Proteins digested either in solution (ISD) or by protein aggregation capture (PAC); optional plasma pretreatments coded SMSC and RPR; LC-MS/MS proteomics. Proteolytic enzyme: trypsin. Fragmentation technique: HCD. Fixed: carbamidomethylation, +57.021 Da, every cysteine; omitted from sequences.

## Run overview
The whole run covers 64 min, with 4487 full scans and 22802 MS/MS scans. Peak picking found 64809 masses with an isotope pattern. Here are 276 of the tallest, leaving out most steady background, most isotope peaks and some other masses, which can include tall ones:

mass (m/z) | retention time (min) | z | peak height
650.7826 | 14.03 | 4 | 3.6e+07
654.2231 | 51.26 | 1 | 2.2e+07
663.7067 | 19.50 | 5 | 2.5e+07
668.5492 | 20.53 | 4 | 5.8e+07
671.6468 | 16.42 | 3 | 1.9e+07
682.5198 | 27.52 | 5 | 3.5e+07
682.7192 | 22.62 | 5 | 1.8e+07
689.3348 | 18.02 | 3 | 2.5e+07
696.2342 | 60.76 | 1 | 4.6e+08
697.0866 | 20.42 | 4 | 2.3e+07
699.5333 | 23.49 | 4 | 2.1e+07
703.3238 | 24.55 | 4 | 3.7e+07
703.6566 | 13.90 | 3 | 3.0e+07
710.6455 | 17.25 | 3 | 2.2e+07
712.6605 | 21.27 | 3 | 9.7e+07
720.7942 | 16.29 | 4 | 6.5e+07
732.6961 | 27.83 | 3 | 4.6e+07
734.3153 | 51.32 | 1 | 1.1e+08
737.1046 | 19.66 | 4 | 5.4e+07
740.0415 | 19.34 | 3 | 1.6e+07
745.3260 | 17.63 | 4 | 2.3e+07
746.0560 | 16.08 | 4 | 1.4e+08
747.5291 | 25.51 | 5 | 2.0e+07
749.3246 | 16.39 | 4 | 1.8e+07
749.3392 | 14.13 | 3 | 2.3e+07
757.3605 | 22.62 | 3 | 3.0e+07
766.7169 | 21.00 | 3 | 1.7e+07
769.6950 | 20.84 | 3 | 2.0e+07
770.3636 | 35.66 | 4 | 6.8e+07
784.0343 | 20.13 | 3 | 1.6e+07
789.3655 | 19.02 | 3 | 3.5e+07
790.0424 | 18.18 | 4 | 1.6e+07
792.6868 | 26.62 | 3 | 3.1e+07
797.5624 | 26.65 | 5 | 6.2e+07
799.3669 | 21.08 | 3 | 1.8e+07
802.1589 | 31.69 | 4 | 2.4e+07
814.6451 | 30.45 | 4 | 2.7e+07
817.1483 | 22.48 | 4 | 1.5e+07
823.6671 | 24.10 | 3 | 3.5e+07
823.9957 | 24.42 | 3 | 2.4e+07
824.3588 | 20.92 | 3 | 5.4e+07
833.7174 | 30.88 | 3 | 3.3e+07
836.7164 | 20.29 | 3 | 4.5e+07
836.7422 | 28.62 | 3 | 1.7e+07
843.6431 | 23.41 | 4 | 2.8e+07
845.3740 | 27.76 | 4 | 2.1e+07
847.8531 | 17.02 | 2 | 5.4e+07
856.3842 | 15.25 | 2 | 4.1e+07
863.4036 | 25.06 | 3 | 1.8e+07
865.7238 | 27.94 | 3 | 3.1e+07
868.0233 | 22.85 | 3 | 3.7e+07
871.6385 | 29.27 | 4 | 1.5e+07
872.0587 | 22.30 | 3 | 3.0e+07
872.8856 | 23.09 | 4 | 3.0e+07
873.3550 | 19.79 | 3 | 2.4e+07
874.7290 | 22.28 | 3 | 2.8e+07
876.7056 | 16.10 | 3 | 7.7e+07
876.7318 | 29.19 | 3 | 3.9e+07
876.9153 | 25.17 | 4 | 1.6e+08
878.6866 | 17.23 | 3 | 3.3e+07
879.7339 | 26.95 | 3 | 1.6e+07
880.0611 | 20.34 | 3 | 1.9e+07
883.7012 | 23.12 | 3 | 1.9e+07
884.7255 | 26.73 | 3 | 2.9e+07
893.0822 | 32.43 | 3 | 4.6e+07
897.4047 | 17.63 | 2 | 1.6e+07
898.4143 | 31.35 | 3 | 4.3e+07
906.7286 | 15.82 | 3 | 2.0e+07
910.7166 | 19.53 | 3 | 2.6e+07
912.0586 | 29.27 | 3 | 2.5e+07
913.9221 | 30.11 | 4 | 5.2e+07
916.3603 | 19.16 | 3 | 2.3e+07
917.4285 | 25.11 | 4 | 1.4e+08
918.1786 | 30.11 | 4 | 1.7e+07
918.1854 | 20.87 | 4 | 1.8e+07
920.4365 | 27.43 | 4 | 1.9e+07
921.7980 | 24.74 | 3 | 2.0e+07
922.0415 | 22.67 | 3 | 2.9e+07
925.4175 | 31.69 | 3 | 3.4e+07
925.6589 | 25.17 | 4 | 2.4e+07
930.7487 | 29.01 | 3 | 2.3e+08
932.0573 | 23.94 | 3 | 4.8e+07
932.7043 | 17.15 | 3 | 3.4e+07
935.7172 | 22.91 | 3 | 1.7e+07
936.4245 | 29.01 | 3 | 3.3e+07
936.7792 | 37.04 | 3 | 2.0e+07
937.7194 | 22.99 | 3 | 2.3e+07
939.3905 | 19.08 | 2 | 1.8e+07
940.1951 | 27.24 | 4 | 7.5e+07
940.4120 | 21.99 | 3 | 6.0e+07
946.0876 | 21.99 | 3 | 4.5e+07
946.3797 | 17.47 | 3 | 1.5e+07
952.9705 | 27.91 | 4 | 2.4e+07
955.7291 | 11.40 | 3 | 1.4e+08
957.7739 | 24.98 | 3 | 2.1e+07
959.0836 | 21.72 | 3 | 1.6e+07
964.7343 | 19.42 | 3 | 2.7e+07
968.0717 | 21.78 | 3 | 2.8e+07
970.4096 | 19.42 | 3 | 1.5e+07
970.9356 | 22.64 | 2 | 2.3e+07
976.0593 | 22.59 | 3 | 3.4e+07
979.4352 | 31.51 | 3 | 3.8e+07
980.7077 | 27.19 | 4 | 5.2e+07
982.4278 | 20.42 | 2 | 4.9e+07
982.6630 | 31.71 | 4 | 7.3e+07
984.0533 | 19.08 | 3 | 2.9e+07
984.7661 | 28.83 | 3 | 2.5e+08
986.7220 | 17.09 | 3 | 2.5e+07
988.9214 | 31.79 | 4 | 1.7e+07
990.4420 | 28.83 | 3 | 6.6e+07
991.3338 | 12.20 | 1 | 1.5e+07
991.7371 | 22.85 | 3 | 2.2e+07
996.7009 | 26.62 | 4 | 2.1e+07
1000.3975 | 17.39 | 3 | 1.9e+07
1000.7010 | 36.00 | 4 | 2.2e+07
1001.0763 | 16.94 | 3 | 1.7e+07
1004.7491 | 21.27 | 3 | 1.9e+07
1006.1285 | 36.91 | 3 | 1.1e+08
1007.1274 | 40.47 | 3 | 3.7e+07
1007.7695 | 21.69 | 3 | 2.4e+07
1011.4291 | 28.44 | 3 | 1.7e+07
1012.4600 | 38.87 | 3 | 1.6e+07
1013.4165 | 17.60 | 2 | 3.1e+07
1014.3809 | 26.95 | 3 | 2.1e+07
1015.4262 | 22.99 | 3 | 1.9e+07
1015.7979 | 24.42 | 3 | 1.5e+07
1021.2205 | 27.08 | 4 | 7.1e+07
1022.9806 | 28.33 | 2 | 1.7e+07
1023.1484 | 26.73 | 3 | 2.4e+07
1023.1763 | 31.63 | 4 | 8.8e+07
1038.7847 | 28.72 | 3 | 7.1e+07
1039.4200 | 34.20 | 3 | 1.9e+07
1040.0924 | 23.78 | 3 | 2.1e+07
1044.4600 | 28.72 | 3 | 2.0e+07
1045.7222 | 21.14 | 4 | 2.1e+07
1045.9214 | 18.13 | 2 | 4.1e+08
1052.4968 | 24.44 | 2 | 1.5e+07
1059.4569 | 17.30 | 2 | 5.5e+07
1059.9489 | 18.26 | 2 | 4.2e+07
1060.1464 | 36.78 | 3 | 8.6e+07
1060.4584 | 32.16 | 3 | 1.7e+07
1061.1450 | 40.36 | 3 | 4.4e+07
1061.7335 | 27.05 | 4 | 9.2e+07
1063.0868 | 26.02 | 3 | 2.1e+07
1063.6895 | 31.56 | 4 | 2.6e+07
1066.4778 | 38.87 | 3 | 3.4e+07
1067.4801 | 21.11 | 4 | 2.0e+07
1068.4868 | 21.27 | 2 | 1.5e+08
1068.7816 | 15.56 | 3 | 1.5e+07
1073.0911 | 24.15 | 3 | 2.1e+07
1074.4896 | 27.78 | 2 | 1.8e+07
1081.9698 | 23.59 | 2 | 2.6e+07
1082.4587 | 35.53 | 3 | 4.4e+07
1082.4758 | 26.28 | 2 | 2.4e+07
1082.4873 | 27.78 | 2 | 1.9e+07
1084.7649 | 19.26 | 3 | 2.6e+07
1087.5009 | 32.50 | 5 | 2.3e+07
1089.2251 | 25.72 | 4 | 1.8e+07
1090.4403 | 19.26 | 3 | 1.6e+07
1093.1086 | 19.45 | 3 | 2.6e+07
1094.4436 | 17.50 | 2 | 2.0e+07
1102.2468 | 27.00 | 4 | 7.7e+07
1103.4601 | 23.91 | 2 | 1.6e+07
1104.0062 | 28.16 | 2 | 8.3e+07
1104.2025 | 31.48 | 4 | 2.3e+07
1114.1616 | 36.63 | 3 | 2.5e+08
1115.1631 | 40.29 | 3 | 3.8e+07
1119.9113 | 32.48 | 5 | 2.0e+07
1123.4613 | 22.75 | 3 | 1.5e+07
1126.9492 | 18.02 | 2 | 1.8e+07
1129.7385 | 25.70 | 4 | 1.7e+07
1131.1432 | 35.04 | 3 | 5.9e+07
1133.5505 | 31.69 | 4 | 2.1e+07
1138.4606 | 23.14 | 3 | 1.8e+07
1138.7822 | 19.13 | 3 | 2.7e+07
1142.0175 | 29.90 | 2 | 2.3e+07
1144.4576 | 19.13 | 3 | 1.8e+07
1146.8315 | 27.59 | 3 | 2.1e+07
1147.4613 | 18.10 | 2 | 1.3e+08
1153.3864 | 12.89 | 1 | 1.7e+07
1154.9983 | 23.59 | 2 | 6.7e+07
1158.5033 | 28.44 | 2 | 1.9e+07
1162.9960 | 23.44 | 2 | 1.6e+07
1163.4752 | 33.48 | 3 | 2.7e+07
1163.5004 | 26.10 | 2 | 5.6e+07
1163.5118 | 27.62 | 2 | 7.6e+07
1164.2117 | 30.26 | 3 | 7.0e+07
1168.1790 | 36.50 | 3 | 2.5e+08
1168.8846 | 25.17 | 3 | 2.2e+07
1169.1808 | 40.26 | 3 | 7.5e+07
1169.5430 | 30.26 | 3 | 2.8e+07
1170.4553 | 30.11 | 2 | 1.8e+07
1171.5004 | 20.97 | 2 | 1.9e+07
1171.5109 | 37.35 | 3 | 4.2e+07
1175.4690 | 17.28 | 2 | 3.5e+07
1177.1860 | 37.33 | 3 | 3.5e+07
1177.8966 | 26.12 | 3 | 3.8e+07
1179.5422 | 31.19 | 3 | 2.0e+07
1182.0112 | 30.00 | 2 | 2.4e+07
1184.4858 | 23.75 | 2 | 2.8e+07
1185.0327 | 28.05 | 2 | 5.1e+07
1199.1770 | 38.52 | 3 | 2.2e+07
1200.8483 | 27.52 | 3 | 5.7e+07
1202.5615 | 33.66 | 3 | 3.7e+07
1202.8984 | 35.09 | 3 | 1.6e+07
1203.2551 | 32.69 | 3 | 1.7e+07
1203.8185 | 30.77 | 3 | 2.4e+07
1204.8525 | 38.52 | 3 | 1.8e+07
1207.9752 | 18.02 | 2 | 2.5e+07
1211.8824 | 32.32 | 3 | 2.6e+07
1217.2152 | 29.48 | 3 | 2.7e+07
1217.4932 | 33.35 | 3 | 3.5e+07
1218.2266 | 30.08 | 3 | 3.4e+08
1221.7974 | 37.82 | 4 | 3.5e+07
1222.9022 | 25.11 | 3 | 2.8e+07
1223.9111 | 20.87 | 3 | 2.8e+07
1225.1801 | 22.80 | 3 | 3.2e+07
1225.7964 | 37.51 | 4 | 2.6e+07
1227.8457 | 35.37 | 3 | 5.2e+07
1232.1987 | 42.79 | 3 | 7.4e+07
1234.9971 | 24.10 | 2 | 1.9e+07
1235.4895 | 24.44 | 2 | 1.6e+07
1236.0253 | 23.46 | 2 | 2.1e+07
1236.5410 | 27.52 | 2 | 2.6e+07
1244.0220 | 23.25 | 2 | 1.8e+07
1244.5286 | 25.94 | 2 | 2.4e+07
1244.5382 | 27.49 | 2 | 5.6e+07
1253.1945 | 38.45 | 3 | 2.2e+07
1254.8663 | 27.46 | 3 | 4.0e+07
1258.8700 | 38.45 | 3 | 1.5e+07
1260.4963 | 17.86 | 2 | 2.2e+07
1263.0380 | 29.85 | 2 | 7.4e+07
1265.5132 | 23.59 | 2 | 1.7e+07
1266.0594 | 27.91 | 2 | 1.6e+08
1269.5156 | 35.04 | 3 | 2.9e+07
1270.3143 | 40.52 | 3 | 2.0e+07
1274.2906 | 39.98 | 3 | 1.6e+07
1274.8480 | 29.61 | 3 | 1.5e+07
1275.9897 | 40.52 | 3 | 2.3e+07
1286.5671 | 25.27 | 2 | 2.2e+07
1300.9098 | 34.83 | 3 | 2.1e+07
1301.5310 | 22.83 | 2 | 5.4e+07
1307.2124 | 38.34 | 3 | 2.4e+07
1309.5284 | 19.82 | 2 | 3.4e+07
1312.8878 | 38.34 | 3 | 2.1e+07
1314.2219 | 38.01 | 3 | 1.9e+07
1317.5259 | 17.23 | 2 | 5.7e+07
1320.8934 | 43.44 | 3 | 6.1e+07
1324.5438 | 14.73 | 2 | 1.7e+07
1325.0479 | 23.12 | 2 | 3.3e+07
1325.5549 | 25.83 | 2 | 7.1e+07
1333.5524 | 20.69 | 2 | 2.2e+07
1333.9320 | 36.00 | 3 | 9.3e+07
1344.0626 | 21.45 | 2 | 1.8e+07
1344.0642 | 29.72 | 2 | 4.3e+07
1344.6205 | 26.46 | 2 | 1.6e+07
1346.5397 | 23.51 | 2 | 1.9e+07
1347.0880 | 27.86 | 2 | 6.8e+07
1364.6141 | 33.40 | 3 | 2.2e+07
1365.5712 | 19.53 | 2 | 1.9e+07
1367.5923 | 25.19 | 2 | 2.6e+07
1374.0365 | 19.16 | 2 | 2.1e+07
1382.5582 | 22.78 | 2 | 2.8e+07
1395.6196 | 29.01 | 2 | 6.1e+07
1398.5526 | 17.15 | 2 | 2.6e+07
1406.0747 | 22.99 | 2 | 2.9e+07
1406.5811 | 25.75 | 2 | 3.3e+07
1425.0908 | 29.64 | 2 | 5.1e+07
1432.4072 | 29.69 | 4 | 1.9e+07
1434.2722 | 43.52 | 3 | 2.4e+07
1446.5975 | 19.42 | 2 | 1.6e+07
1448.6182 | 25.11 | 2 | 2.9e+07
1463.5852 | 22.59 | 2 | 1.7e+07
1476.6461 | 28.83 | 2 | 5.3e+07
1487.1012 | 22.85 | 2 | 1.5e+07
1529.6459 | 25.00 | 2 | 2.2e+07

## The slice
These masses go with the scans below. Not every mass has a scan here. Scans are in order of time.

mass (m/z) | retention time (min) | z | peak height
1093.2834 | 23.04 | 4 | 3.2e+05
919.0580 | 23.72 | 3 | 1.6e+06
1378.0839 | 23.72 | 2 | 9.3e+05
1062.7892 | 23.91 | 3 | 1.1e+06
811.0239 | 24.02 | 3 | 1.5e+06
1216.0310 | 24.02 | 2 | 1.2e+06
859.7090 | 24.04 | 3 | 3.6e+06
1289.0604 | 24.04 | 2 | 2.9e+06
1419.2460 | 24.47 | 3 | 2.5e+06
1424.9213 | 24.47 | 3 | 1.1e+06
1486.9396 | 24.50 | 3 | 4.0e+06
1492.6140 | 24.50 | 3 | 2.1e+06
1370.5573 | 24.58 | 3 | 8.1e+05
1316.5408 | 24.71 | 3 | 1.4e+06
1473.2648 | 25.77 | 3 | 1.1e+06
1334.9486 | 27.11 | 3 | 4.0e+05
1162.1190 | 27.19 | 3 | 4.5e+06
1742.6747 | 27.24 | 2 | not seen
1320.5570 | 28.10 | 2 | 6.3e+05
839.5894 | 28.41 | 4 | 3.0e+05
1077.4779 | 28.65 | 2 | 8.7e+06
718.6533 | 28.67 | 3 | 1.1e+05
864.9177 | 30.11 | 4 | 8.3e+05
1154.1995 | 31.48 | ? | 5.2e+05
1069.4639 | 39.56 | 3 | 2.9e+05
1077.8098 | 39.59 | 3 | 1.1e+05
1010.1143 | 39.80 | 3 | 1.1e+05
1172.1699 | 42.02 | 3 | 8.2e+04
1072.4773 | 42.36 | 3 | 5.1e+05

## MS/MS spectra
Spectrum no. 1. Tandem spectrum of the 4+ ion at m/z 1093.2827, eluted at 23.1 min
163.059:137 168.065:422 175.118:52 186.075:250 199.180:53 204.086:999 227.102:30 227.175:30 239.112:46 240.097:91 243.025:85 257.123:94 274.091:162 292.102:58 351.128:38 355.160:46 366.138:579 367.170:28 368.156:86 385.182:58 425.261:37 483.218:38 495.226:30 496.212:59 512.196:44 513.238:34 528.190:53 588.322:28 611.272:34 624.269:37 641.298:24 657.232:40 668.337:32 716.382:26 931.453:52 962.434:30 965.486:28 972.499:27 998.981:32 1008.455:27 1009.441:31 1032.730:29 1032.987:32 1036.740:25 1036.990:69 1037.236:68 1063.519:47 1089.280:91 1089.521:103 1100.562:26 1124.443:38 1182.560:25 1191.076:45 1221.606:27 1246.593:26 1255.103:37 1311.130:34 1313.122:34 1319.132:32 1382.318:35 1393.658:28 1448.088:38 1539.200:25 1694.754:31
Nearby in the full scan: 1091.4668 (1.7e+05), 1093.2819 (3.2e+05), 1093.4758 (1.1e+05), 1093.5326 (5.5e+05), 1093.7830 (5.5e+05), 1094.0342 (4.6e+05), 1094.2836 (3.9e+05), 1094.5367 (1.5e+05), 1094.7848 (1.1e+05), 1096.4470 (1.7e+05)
Explained peaks: 175.118 [y1], 199.180 [a2], 227.175 [b2], 425.261 [y3], 588.322 [y4], 716.382 [y5], 972.499 [y7], 998.981 [y15++], 1036.740 [y32++++], 1036.990 [y32++++ M+1], 1037.236 [y32++++ M+2], 1100.562 [y8], 1182.560 [y18-NH3++], 1191.076 [y18++], 1246.593 [y19-NH3++], 1255.103 [y19++], 1319.132 [y20++]
Sequence: ILPEQQQQQQQQQQQQQQQQQQQQQQQQQQYHIR, high, 90%

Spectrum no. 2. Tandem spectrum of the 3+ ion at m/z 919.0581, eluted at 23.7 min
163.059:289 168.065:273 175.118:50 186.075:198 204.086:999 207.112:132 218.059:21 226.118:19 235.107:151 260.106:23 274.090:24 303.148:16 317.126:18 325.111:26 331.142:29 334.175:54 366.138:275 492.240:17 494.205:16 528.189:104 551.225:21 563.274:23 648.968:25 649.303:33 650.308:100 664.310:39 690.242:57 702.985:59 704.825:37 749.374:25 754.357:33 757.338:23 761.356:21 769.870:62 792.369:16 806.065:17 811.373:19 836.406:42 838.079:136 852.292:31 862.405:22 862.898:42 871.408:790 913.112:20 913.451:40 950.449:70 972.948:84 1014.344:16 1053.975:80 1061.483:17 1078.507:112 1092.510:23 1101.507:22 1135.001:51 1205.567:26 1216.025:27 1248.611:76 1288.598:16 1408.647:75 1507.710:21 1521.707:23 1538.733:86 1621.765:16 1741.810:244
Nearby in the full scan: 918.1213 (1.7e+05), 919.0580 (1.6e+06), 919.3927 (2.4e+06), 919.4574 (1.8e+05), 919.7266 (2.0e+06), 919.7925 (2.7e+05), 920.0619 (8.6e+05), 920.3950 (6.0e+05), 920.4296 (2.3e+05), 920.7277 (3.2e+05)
Explained peaks: 168.065 [HexNAc-2H2O oxonium], 175.118 [y1], 186.075 [HexNAc-H2O oxonium], 204.086 [HexNAc oxonium], 207.112 [a2], 218.059 [int. CG], 235.107 [b2], 260.106 [int. VC], 317.126 [int. VCG], 331.142 [int. CGI], 334.175 [b3], 366.138 [HexHexNAc oxonium], 494.205 [b4], 528.189 [Hex2HexNAc oxonium], 551.225 [b5], 648.968 [Y2+++], 649.303 [Y2+++ M+1], 664.310 [b6], 702.985 [Y3+++], 769.870 [Y0++], 792.369 [b7], 871.408 [Y1++], 972.948 [Y2++], 1053.975 [Y3++], 1092.510 [b10], 1135.001 [Y4++], 1205.567 [y11], 1216.025 [Y5++], 1538.733 [Y0], 1741.810 [Y1]
Sequence: AYVCGIQNSVSAN(HexNAc2Hex5)R, high, 90%

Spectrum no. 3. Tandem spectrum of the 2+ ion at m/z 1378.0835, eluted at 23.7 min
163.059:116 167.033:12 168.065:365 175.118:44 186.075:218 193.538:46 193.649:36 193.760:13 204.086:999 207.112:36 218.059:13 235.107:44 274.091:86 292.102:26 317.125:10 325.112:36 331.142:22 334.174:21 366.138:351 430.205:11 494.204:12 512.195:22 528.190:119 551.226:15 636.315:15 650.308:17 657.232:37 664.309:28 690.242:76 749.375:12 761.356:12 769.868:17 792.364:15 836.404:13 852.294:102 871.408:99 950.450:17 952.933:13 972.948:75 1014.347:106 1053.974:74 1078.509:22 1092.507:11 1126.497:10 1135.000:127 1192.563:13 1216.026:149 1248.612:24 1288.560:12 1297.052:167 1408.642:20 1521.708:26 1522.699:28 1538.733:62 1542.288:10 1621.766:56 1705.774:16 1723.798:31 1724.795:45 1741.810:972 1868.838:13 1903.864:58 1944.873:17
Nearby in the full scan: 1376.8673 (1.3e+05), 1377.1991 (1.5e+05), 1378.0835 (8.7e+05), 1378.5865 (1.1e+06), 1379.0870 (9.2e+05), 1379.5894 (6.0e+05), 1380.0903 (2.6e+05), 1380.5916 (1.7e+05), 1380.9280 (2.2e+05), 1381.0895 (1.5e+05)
Explained peaks: 168.065 [HexNAc-2H2O oxonium], 175.118 [y1], 186.075 [HexNAc-H2O oxonium], 204.086 [HexNAc oxonium], 207.112 [a2], 218.059 [int. CG], 235.107 [b2], 317.125 [int. VCG], 331.142 [int. CGI], 334.174 [b3], 366.138 [HexHexNAc oxonium], 430.205 [y4-NH3], 494.204 [b4], 528.190 [Hex2HexNAc oxonium], 551.226 [b5], 636.315 [a6], 664.309 [b6], 769.868 [Y0++], 792.364 [b7], 871.408 [Y1++], 972.948 [Y2++], 1053.974 [Y3++], 1092.507 [b10], 1135.000 [Y4++], 1216.026 [Y5++], 1538.733 [Y0], 1741.810 [Y1], 1944.873 [Y2]
Sequence: AYVCGIQNSVSANR, glycosylated (about 1216 Da of glycan, composition uncertain), high, 90%

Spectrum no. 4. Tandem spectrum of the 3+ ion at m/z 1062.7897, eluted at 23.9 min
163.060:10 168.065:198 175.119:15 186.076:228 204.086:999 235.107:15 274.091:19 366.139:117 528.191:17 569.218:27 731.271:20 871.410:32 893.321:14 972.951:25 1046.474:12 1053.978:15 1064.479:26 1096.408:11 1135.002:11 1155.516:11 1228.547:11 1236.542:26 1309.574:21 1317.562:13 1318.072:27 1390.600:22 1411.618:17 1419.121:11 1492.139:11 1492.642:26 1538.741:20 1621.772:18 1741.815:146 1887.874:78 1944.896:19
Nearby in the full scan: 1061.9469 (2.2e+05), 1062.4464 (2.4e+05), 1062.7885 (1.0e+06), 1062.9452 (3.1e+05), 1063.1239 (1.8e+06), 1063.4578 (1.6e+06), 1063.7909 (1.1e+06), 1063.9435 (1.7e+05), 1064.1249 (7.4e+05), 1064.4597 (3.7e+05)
Explained peaks: none
Sequence: unassigned

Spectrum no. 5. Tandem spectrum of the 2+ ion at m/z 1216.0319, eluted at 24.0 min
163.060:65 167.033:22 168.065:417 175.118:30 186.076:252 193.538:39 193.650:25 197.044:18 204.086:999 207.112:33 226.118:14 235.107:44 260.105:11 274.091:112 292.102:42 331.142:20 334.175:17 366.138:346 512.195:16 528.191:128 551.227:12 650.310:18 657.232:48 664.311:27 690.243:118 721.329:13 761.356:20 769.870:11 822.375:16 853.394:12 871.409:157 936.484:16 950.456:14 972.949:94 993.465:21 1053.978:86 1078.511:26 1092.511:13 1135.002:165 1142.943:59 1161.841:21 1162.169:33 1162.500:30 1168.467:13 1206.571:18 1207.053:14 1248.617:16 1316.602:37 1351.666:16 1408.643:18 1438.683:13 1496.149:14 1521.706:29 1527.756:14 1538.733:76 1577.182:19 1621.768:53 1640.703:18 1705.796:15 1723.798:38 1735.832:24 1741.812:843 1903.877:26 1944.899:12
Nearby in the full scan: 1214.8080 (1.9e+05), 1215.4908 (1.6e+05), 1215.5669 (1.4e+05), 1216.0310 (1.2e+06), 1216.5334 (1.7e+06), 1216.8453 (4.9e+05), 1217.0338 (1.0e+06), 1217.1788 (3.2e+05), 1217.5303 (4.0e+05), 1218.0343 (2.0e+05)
Explained peaks: 168.065 [HexNAc-2H2O oxonium], 175.118 [y1], 186.076 [HexNAc-H2O oxonium], 204.086 [HexNAc oxonium], 207.112 [a2], 235.107 [b2], 260.105 [int. VC], 331.142 [int. CGI], 334.175 [b3], 366.138 [HexHexNAc oxonium], 528.191 [Hex2HexNAc oxonium], 551.227 [b5], 664.311 [b6], 769.870 [Y0++], 871.409 [Y1++], 972.949 [Y2++], 1053.978 [Y3++], 1092.511 [b10], 1135.002 [Y4++], 1538.733 [Y0], 1741.812 [Y1], 1944.899 [Y2]
Sequence: AYVCGIQNSVSANR with an N-glycan of about 892 Da, composition not settled, high, 90%

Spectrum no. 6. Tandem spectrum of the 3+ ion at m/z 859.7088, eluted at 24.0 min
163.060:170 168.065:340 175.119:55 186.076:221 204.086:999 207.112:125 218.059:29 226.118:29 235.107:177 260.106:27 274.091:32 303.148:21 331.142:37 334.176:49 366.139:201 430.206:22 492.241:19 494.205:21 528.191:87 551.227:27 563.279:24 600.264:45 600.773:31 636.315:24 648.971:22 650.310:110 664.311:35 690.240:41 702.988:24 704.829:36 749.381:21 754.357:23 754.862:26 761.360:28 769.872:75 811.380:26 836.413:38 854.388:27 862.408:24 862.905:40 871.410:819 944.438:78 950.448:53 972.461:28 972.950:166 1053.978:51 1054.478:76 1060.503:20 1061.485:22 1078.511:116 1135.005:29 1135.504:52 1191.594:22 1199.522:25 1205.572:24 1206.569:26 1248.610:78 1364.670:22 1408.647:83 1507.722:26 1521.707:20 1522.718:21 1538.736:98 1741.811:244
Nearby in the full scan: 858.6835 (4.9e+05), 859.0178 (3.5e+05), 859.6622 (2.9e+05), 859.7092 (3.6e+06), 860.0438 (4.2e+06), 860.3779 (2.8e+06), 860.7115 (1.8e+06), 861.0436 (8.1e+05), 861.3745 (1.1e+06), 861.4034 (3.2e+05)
Explained peaks: 168.065 [HexNAc-2H2O oxonium], 175.119 [y1], 186.076 [HexNAc-H2O oxonium], 204.086 [HexNAc oxonium], 207.112 [a2], 218.059 [int. CG], 235.107 [b2], 260.106 [int. VC], 331.142 [int. CGI], 334.176 [b3], 366.139 [HexHexNAc oxonium], 430.206 [y4-NH3], 494.205 [b4], 528.191 [Hex2HexNAc oxonium], 551.227 [b5], 636.315 [a6], 648.971 [Y2+++], 664.311 [b6], 702.988 [Y3+++], 769.872 [Y0++], 871.410 [Y1++], 944.438 [Y1+Fuc++], 972.950 [Y2++], 1053.978 [Y3++], 1054.478 [Y3++ M+1], 1135.005 [Y4++], 1135.504 [Y4++ M+1], 1205.572 [y11], 1206.569 [y11 M+1], 1538.736 [Y0], 1741.811 [Y1]
Sequence: AYVCGIQNSVSANR plus an N-glycan near 1038 Da; its composition is open, high, 90%

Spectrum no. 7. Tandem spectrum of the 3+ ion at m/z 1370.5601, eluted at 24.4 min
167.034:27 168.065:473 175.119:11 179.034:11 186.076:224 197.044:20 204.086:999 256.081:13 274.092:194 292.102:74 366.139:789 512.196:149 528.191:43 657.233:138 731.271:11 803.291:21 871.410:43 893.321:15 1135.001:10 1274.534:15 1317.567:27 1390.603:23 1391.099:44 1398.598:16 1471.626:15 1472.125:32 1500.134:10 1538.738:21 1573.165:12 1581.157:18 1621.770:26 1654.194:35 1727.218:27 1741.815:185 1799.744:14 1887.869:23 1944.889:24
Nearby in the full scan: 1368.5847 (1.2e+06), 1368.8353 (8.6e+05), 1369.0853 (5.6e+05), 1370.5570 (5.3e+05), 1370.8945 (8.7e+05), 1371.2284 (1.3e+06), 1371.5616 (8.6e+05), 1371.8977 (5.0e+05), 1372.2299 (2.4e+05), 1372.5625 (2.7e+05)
Explained peaks: none
Sequence: no peptide assigned

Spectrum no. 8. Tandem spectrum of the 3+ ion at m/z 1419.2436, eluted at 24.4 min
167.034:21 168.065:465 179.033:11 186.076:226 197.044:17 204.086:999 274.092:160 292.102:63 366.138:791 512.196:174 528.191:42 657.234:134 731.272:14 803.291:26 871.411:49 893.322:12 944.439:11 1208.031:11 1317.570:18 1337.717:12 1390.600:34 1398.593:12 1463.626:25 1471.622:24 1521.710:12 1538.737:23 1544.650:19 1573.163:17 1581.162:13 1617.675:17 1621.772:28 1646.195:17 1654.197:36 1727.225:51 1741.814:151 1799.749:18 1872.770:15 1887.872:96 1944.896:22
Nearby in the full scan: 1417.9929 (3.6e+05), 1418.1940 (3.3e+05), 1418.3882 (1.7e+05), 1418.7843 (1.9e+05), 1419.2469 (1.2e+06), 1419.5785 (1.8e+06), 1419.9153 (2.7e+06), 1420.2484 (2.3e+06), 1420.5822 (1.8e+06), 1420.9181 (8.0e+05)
Explained peaks: none
Sequence: unassigned

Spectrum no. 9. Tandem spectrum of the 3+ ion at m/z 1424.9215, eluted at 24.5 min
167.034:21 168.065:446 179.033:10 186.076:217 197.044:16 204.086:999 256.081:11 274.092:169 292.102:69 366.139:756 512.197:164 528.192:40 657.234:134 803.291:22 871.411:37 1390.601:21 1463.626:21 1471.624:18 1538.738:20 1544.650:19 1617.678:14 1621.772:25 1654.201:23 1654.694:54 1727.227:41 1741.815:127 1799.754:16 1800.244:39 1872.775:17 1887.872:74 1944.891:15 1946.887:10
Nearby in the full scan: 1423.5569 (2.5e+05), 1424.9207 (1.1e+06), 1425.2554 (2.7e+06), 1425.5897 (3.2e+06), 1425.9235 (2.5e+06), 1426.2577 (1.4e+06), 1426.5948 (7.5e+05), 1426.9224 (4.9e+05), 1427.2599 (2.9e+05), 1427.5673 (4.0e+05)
Explained peaks: none
Sequence: no reliable match

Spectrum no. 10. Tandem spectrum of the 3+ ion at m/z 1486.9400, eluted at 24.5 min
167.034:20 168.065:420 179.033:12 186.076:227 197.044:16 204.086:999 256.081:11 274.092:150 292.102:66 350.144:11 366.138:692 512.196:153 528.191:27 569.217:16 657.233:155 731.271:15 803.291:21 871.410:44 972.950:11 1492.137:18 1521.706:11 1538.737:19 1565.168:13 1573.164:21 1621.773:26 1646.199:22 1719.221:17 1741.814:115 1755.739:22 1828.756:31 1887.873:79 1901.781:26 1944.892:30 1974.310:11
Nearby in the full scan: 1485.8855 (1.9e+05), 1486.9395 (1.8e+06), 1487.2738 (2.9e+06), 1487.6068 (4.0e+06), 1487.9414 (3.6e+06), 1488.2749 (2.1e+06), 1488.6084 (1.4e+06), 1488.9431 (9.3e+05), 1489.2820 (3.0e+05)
Explained peaks: none
Sequence: unassigned

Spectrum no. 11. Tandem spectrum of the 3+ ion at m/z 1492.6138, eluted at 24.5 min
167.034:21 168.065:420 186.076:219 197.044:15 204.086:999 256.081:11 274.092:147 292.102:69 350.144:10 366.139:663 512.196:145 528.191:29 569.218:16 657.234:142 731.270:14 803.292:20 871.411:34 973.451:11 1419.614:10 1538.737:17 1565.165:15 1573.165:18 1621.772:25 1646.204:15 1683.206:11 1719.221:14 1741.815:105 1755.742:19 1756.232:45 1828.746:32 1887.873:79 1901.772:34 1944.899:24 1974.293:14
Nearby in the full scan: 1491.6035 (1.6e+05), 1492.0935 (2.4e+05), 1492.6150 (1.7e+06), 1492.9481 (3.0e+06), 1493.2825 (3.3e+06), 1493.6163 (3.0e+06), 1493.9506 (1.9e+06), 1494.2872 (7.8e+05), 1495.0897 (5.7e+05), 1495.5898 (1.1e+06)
Explained peaks: none
Sequence: no confident match

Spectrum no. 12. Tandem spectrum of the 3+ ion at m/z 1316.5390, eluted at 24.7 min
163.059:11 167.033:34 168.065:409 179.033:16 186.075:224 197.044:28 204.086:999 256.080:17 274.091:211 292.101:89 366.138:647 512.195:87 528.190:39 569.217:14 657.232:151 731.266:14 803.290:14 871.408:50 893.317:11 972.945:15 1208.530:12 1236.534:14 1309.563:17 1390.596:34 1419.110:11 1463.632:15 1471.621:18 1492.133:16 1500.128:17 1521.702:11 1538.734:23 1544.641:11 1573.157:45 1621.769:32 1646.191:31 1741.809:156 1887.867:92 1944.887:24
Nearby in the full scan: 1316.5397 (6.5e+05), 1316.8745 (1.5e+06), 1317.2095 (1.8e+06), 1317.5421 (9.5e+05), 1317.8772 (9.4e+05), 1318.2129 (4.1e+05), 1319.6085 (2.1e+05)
Explained peaks: none
Sequence: no confident match

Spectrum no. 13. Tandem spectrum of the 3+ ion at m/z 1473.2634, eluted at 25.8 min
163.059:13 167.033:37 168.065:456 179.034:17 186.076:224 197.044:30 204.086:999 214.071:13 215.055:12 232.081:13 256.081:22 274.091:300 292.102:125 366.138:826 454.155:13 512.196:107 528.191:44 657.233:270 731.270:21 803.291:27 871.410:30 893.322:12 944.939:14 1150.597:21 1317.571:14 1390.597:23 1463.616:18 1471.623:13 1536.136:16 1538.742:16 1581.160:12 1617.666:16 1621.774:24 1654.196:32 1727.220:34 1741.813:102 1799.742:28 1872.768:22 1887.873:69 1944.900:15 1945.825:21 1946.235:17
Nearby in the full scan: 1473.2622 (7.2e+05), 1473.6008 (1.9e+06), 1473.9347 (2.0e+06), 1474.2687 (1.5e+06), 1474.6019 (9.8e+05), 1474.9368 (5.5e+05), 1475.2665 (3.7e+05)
Explained peaks: none
Sequence: no confident match

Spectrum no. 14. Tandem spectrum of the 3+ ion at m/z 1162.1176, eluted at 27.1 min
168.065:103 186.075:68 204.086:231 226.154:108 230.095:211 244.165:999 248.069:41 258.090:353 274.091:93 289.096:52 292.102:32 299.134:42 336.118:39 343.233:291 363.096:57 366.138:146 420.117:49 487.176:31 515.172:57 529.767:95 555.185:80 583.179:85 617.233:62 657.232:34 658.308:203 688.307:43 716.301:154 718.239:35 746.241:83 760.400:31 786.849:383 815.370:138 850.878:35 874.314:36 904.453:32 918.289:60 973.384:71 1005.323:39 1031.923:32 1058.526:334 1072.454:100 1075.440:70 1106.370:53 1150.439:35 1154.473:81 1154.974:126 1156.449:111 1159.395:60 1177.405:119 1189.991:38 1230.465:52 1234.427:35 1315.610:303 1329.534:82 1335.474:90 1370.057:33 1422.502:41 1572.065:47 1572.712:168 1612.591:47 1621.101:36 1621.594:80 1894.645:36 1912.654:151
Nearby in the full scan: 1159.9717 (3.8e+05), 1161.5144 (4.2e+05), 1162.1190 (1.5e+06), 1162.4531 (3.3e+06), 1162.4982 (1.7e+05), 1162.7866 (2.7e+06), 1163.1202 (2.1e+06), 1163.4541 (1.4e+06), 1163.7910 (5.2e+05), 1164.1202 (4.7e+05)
Explained peaks: 226.154 [y2-H2O], 230.095 [int. PC-CO], 244.165 [y2], 248.069 [b2], 258.090 [int. PC], 289.096 [int. CQ], 299.134 [int. PGGS], 336.118 [int. DGY], 343.233 [y3], 363.096 [b3], 420.117 [b4], 515.172 [int. PCPC], 529.767 [y11++], 555.185 [a5], 583.179 [b5], 658.308 [y13++], 746.241 [b6], 760.400 [y7], 786.849 [y15++], 850.878 [y16++], 904.453 [y9], 918.289 [b8], 1005.323 [b9], 1031.923 [y19++], 1058.526 [y11], 1075.440 [y20++], 1106.370 [b10], 1154.473 [y22++], 1154.974 [y22++ M+1], 1156.449 [precursor-NH3+++], 1159.395 [b11-H2O], 1177.405 [b11], 1189.991 [y23++], 1234.427 [b12], 1315.610 [y13], 1335.474 [b13], 1370.057 [y27++], 1422.502 [b14], 1894.645 [b18-H2O], 1912.654 [b18]
Sequence: CSDGYYGDSTAGTSSDCQPCPCPGGSSCAVVPK, very high, 99%

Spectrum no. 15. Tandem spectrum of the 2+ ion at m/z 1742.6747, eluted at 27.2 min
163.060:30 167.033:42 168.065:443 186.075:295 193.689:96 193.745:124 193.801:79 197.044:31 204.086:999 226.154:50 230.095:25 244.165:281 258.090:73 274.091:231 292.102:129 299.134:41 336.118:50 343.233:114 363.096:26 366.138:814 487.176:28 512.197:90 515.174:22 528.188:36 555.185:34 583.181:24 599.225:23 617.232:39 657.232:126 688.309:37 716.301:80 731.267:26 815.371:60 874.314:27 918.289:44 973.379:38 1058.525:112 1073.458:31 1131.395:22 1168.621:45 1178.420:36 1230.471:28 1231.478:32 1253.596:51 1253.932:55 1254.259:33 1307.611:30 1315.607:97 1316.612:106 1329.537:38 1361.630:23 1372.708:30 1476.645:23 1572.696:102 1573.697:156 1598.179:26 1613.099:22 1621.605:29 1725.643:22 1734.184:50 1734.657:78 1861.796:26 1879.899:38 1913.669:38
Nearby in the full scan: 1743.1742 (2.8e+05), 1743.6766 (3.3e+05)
Same neutral mass as scan 14, at another charge and at about the same time. Recurring here: scan 14's b3, b5, b8, y2, y3, y11 and y13.
Explained peaks: 226.154 [y2-H2O], 244.165 [y2], 343.233 [y3], 363.096 [b3], 555.185 [a5], 583.181 [b5], 918.289 [b8], 1058.525 [y11], 1315.607 [y13], 1316.612 [y13 M+1], 1572.696 [y15], 1573.697 [y15 M+1]
Sequence: CSDGYYGDSTAGTSSDCQPCPCPGGSSCAVVPK, high, 90%

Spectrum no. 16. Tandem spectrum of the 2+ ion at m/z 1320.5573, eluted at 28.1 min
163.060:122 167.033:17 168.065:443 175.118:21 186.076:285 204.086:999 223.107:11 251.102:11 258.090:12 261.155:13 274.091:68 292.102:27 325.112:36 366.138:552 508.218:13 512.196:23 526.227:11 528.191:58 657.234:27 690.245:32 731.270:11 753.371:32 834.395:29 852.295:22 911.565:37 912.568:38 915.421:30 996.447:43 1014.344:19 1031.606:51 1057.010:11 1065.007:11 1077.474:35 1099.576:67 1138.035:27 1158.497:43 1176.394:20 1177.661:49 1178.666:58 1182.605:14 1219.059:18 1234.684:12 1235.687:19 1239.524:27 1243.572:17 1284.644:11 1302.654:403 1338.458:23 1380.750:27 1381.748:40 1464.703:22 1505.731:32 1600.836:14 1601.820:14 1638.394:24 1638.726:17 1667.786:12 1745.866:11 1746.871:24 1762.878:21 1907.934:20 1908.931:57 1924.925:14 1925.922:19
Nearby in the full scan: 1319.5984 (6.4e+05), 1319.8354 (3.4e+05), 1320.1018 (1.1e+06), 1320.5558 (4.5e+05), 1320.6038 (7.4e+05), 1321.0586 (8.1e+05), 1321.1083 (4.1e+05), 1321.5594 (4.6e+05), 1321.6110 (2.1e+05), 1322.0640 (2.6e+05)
Explained peaks: 168.065 [HexNAc-2H2O oxonium], 186.076 [HexNAc-H2O oxonium], 204.086 [HexNAc oxonium], 223.107 [a2], 251.102 [b2], 261.155 [y2], 366.138 [HexHexNAc oxonium], 508.218 [b5-H2O], 526.227 [b5], 528.191 [Hex2HexNAc oxonium], 753.371 [Y2++], 834.395 [Y3++], 915.421 [Y4++], 996.447 [Y5++], 1099.576 [Y0], 1302.654 [Y1], 1505.731 [Y2], 1667.786 [Y3]
Sequence: SYAGFLTVNK plus an N-glycan near 1541 Da; its composition is open, high, 90%

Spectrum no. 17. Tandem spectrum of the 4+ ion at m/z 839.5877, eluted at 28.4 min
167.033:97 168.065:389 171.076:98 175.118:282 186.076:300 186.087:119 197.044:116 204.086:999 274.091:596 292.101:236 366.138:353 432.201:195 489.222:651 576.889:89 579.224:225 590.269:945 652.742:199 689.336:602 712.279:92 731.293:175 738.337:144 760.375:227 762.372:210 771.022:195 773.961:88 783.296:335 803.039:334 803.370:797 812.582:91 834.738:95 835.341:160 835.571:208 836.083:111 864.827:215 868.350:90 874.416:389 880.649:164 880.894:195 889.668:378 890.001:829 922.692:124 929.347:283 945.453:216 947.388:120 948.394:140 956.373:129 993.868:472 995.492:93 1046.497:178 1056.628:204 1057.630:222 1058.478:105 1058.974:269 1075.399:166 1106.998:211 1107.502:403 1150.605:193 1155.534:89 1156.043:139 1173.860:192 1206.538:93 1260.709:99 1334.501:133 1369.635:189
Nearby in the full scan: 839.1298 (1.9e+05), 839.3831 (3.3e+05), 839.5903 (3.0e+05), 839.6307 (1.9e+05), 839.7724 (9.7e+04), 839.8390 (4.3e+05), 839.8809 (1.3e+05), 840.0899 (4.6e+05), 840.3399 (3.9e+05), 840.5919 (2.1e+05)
Explained peaks: 175.118 [y1], 186.087 [int. AN], 432.201 [y3], 489.222 [y4], 576.889 [b14+++], 579.224 [b10++], 590.269 [y5], 652.742 [b11++], 689.336 [y6], 731.293 [b6], 760.375 [y7], 783.296 [b13++], 864.827 [b14++], 868.350 [b7], 874.416 [y8], 889.668 [b22+++], 890.001 [b22+++ M+1], 922.692 [b23+++], 929.347 [b15++], 945.453 [y9], 956.373 [b24+++], 993.868 [b16++], 1046.497 [y10], 1075.399 [b17++], 1206.538 [y11]
Sequence: RQDSEDHSSDM(ox)FNYEEYCTANAVTGPCR, very high, 99%

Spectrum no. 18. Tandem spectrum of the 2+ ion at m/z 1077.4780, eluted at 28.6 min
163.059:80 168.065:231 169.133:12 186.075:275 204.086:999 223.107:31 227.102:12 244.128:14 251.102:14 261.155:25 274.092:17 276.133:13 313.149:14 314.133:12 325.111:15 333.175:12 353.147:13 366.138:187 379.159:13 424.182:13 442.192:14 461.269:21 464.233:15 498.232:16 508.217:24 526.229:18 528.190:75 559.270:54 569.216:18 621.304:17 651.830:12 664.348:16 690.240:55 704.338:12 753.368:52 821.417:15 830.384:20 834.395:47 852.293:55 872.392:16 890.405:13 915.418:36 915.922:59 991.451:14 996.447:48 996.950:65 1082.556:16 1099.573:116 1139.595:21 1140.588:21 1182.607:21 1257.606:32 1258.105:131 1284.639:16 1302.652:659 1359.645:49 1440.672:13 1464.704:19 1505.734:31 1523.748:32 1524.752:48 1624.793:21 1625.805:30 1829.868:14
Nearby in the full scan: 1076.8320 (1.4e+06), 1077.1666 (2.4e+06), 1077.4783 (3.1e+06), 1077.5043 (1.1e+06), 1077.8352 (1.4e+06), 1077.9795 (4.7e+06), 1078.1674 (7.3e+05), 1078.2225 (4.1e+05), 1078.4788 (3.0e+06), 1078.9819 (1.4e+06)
Explained peaks: 168.065 [HexNAc-2H2O oxonium], 186.075 [HexNAc-H2O oxonium], 204.086 [HexNAc oxonium], 223.107 [a2], 244.128 [y2-NH3], 251.102 [b2], 261.155 [y2], 276.133 [int. AGF], 366.138 [HexHexNAc oxonium], 379.159 [b4], 461.269 [y4], 498.232 [a5], 508.217 [b5-H2O], 526.229 [b5], 528.190 [Hex2HexNAc oxonium], 621.304 [b6-H2O], 651.830 [Y1++], 753.368 [Y2++], 821.417 [b8-H2O], 834.395 [Y3++], 915.418 [Y4++], 915.922 [Y4++ M+1], 996.447 [Y5++], 996.950 [Y5++ M+1], 1099.573 [Y0], 1302.652 [Y1], 1505.734 [Y2], 1829.868 [Y4]
Sequence: SYAGFLTVN(HexNAc2Hex4)K, high, 90%

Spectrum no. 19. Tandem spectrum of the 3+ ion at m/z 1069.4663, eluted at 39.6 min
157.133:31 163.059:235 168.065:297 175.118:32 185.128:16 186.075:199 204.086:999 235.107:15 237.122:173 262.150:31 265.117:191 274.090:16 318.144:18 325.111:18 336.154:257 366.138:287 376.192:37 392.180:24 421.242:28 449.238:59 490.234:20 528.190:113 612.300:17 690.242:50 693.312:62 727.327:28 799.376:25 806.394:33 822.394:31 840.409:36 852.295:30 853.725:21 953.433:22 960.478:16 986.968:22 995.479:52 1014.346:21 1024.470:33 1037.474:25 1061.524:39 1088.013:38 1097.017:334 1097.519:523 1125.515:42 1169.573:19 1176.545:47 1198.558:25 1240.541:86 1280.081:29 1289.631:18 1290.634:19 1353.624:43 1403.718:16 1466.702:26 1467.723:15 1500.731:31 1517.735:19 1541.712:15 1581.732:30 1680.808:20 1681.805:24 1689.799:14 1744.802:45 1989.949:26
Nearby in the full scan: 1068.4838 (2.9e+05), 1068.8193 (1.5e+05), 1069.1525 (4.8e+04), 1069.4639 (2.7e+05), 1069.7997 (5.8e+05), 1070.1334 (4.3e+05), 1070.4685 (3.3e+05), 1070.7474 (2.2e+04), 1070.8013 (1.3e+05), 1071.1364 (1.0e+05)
Explained peaks: 157.133 [int. AI-CO], 168.065 [HexNAc-2H2O oxonium], 175.118 [y1], 185.128 [int. AI], 186.075 [HexNAc-H2O oxonium], 204.086 [HexNAc oxonium], 235.107 [int. YA], 237.122 [a2], 262.150 [y2], 265.117 [b2], 318.144 [b3-H2O], 336.154 [b3], 366.138 [HexHexNAc oxonium], 376.192 [y3], 392.180 [int. IYD], 421.242 [a4], 449.238 [b4], 490.234 [y4], 528.190 [Hex2HexNAc oxonium], 612.300 [b5], 727.327 [b6], 799.376 [Y2+++], 822.394 [b7-H2O], 840.409 [b7], 995.479 [Y0++], 1097.017 [Y1++], 1097.519 [Y1++ M+1], 1169.573 [b10], 1198.558 [Y2++], 1500.731 [b13], 1541.712 [y13], 1989.949 [Y0]
Sequence: TYAIYDLLDTAM(ox)INNSR carrying about 1216 Da of N-glycan of unsettled composition, high, 90%

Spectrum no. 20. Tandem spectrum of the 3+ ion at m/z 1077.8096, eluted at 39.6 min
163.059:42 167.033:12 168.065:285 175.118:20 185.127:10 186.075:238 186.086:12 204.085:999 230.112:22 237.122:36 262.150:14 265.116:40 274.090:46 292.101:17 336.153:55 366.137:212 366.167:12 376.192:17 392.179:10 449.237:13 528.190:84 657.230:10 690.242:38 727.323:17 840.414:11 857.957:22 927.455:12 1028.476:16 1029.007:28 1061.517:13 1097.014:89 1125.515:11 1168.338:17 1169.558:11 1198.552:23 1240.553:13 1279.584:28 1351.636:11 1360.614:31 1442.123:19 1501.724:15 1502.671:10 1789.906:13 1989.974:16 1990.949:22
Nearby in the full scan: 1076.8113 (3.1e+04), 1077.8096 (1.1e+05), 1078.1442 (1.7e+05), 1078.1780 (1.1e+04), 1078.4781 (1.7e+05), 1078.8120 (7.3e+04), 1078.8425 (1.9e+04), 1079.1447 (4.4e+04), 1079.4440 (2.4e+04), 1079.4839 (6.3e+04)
Explained peaks: 168.065 [HexNAc-2H2O oxonium], 175.118 [y1], 185.127 [int. AI], 186.075 [HexNAc-H2O oxonium], 204.085 [HexNAc oxonium], 237.122 [a2], 262.150 [y2], 265.116 [b2], 336.153 [b3], 366.137 [HexHexNAc oxonium], 376.192 [y3], 392.179 [int. IYD], 449.237 [b4], 528.190 [Hex2HexNAc oxonium], 727.323 [b6], 840.414 [b7], 1097.014 [Y1++], 1169.558 [b10], 1198.552 [Y2++], 1279.584 [Y3++], 1360.614 [Y4++]
Sequence: TYAIYDLLDTAM(ox)INNSR carrying about 1241 Da of N-glycan of unsettled composition, high, 90%

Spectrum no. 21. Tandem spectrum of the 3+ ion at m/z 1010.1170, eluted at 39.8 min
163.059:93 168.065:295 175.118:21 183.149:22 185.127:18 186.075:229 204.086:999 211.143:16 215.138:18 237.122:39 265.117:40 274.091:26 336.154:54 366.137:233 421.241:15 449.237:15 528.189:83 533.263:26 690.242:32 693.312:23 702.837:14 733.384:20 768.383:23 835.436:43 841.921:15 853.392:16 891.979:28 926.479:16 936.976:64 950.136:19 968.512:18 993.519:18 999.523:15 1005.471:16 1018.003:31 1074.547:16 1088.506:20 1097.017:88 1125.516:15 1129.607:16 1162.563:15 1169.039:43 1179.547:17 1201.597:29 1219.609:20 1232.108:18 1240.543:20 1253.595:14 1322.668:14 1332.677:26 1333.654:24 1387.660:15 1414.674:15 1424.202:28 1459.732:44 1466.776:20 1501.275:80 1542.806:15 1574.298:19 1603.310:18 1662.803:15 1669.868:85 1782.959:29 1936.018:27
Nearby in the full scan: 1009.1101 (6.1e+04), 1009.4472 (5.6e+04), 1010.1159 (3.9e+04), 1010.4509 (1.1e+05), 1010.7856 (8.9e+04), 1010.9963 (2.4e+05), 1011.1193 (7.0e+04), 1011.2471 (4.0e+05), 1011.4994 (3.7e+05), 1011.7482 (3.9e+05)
Explained peaks: 168.065 [HexNAc-2H2O oxonium], 175.118 [y1], 185.127 [int. AI], 186.075 [HexNAc-H2O oxonium], 204.086 [HexNAc oxonium], 237.122 [a2], 265.117 [b2], 336.154 [b3], 366.137 [HexHexNAc oxonium], 421.241 [a4], 449.237 [b4], 528.189 [Hex2HexNAc oxonium], 853.392 [Y3+++], 1097.017 [Y1++]
Sequence: TYAIYDLLDTAM(ox)IN(HexNAc2Hex3Fuc1)NSR, high, 90%

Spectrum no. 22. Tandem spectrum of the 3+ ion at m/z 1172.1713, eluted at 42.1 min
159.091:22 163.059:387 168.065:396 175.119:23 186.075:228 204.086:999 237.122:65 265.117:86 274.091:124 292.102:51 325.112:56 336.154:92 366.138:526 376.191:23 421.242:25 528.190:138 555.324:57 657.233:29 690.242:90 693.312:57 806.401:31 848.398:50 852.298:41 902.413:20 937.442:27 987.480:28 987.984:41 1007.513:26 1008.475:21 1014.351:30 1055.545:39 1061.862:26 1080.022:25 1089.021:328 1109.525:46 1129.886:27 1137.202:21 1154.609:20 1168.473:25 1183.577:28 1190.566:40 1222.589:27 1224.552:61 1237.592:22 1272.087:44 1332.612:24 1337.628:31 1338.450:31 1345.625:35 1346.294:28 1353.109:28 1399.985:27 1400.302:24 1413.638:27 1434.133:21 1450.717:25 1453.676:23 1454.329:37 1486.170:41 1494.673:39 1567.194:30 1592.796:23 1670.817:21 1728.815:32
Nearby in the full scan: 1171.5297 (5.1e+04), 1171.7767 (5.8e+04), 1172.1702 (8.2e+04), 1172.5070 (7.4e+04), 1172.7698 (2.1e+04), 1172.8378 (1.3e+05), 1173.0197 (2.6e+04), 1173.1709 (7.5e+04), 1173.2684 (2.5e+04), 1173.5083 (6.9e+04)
Explained peaks: 168.065 [HexNAc-2H2O oxonium], 175.119 [y1], 186.075 [HexNAc-H2O oxonium], 204.086 [HexNAc oxonium], 237.122 [a2], 265.117 [b2], 336.154 [b3], 366.138 [HexHexNAc oxonium], 376.191 [y3], 528.190 [Hex2HexNAc oxonium], 987.480 [Y0++], 987.984 [Y0++ M+1], 1089.021 [Y1++], 1190.566 [Y2++], 1222.589 [b11-H2O], 1345.625 [y12-NH3]
Sequence: TYAIYDLLDTAMINNSR carrying about 1541 Da of N-glycan of unsettled composition, high, 90%

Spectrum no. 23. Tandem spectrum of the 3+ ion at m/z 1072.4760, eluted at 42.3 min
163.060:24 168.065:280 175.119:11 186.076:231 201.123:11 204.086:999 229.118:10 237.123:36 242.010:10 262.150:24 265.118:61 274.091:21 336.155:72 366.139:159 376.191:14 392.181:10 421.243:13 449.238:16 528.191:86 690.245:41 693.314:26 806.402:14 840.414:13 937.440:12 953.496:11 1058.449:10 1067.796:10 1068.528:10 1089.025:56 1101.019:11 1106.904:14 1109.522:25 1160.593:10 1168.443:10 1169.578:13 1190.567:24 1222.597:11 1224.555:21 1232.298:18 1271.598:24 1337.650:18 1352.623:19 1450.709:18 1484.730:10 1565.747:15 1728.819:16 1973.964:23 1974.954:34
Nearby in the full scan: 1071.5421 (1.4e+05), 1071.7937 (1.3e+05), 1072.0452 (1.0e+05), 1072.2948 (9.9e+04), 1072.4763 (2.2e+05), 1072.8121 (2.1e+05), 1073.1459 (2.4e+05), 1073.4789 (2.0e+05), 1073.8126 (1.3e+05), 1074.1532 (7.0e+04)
Explained peaks: 168.065 [HexNAc-2H2O oxonium], 175.119 [y1], 186.076 [HexNAc-H2O oxonium], 201.123 [int. DL-CO], 204.086 [HexNAc oxonium], 229.118 [int. DL], 237.123 [a2], 262.150 [y2], 265.118 [b2], 336.155 [b3], 366.139 [HexHexNAc oxonium], 376.191 [y3], 392.181 [int. IYD], 421.243 [a4], 449.238 [b4], 528.191 [Hex2HexNAc oxonium], 840.414 [b7], 953.496 [b8], 1068.528 [b9], 1089.025 [Y1++], 1169.578 [b10], 1190.567 [Y2++], 1222.597 [b11-H2O], 1271.598 [Y3++], 1352.623 [Y4++], 1484.730 [b13], 1973.964 [Y0], 1974.954 [Y0 M+1]
Sequence: TYAIYDLLDTAMINNSR with an N-glycan of about 1241 Da, composition not settled, high, 90%

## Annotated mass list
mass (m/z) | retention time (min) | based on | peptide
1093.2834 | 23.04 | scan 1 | ILPEQQQQQQQQQQQQQQQQQQQQQQQQQQYHIR
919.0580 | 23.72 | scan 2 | AYVCGIQNSVSAN(HexNAc2Hex5)R
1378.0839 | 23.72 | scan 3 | AYVCGIQNSVSANR with an N-glycan of about 1216 Da, composition not settled
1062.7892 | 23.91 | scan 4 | unlabelled
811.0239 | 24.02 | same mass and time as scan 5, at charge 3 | AYVCGIQNSVSANR, glycosylated (about 892 Da of glycan, composition uncertain)
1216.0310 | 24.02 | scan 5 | AYVCGIQNSVSANR plus an N-glycan near 892 Da; its composition is open
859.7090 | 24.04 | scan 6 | AYVCGIQNSVSANR with an N-glycan of about 1038 Da, composition not settled
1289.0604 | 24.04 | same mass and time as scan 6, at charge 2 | AYVCGIQNSVSANR, glycosylated (about 1038 Da of glycan, composition uncertain)
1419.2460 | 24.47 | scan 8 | unlabelled
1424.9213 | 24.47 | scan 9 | unlabelled
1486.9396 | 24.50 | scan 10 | unlabelled
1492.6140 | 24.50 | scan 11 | unlabelled
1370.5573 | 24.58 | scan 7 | unlabelled
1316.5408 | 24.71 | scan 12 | unlabelled
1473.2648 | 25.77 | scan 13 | unlabelled
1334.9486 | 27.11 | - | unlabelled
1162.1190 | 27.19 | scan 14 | CSDGYYGDSTAGTSSDCQPCPCPGGSSCAVVPK
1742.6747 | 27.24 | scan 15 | CSDGYYGDSTAGTSSDCQPCPCPGGSSCAVVPK
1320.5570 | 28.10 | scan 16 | SYAGFLTVNK with an N-glycan of about 1541 Da, composition not settled
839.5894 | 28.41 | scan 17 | RQDSEDHSSDM(ox)FNYEEYCTANAVTGPCR
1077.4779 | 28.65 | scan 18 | SYAGFLTVN(HexNAc2Hex4)K
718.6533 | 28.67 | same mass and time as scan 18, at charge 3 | SYAGFLTVN(HexNAc2Hex4)K
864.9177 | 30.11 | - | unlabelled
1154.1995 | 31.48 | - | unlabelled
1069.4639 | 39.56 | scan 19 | TYAIYDLLDTAM(ox)INNSR plus an N-glycan near 1216 Da; its composition is open
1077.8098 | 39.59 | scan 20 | TYAIYDLLDTAM(ox)INNSR, glycosylated (about 1241 Da of glycan, composition uncertain)
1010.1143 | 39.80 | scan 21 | TYAIYDLLDTAM(ox)IN(HexNAc2Hex3Fuc1)NSR
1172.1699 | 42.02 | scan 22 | TYAIYDLLDTAMINNSR carrying about 1541 Da of N-glycan of unsettled composition
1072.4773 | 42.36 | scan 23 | TYAIYDLLDTAMINNSR plus an N-glycan near 1241 Da; its composition is open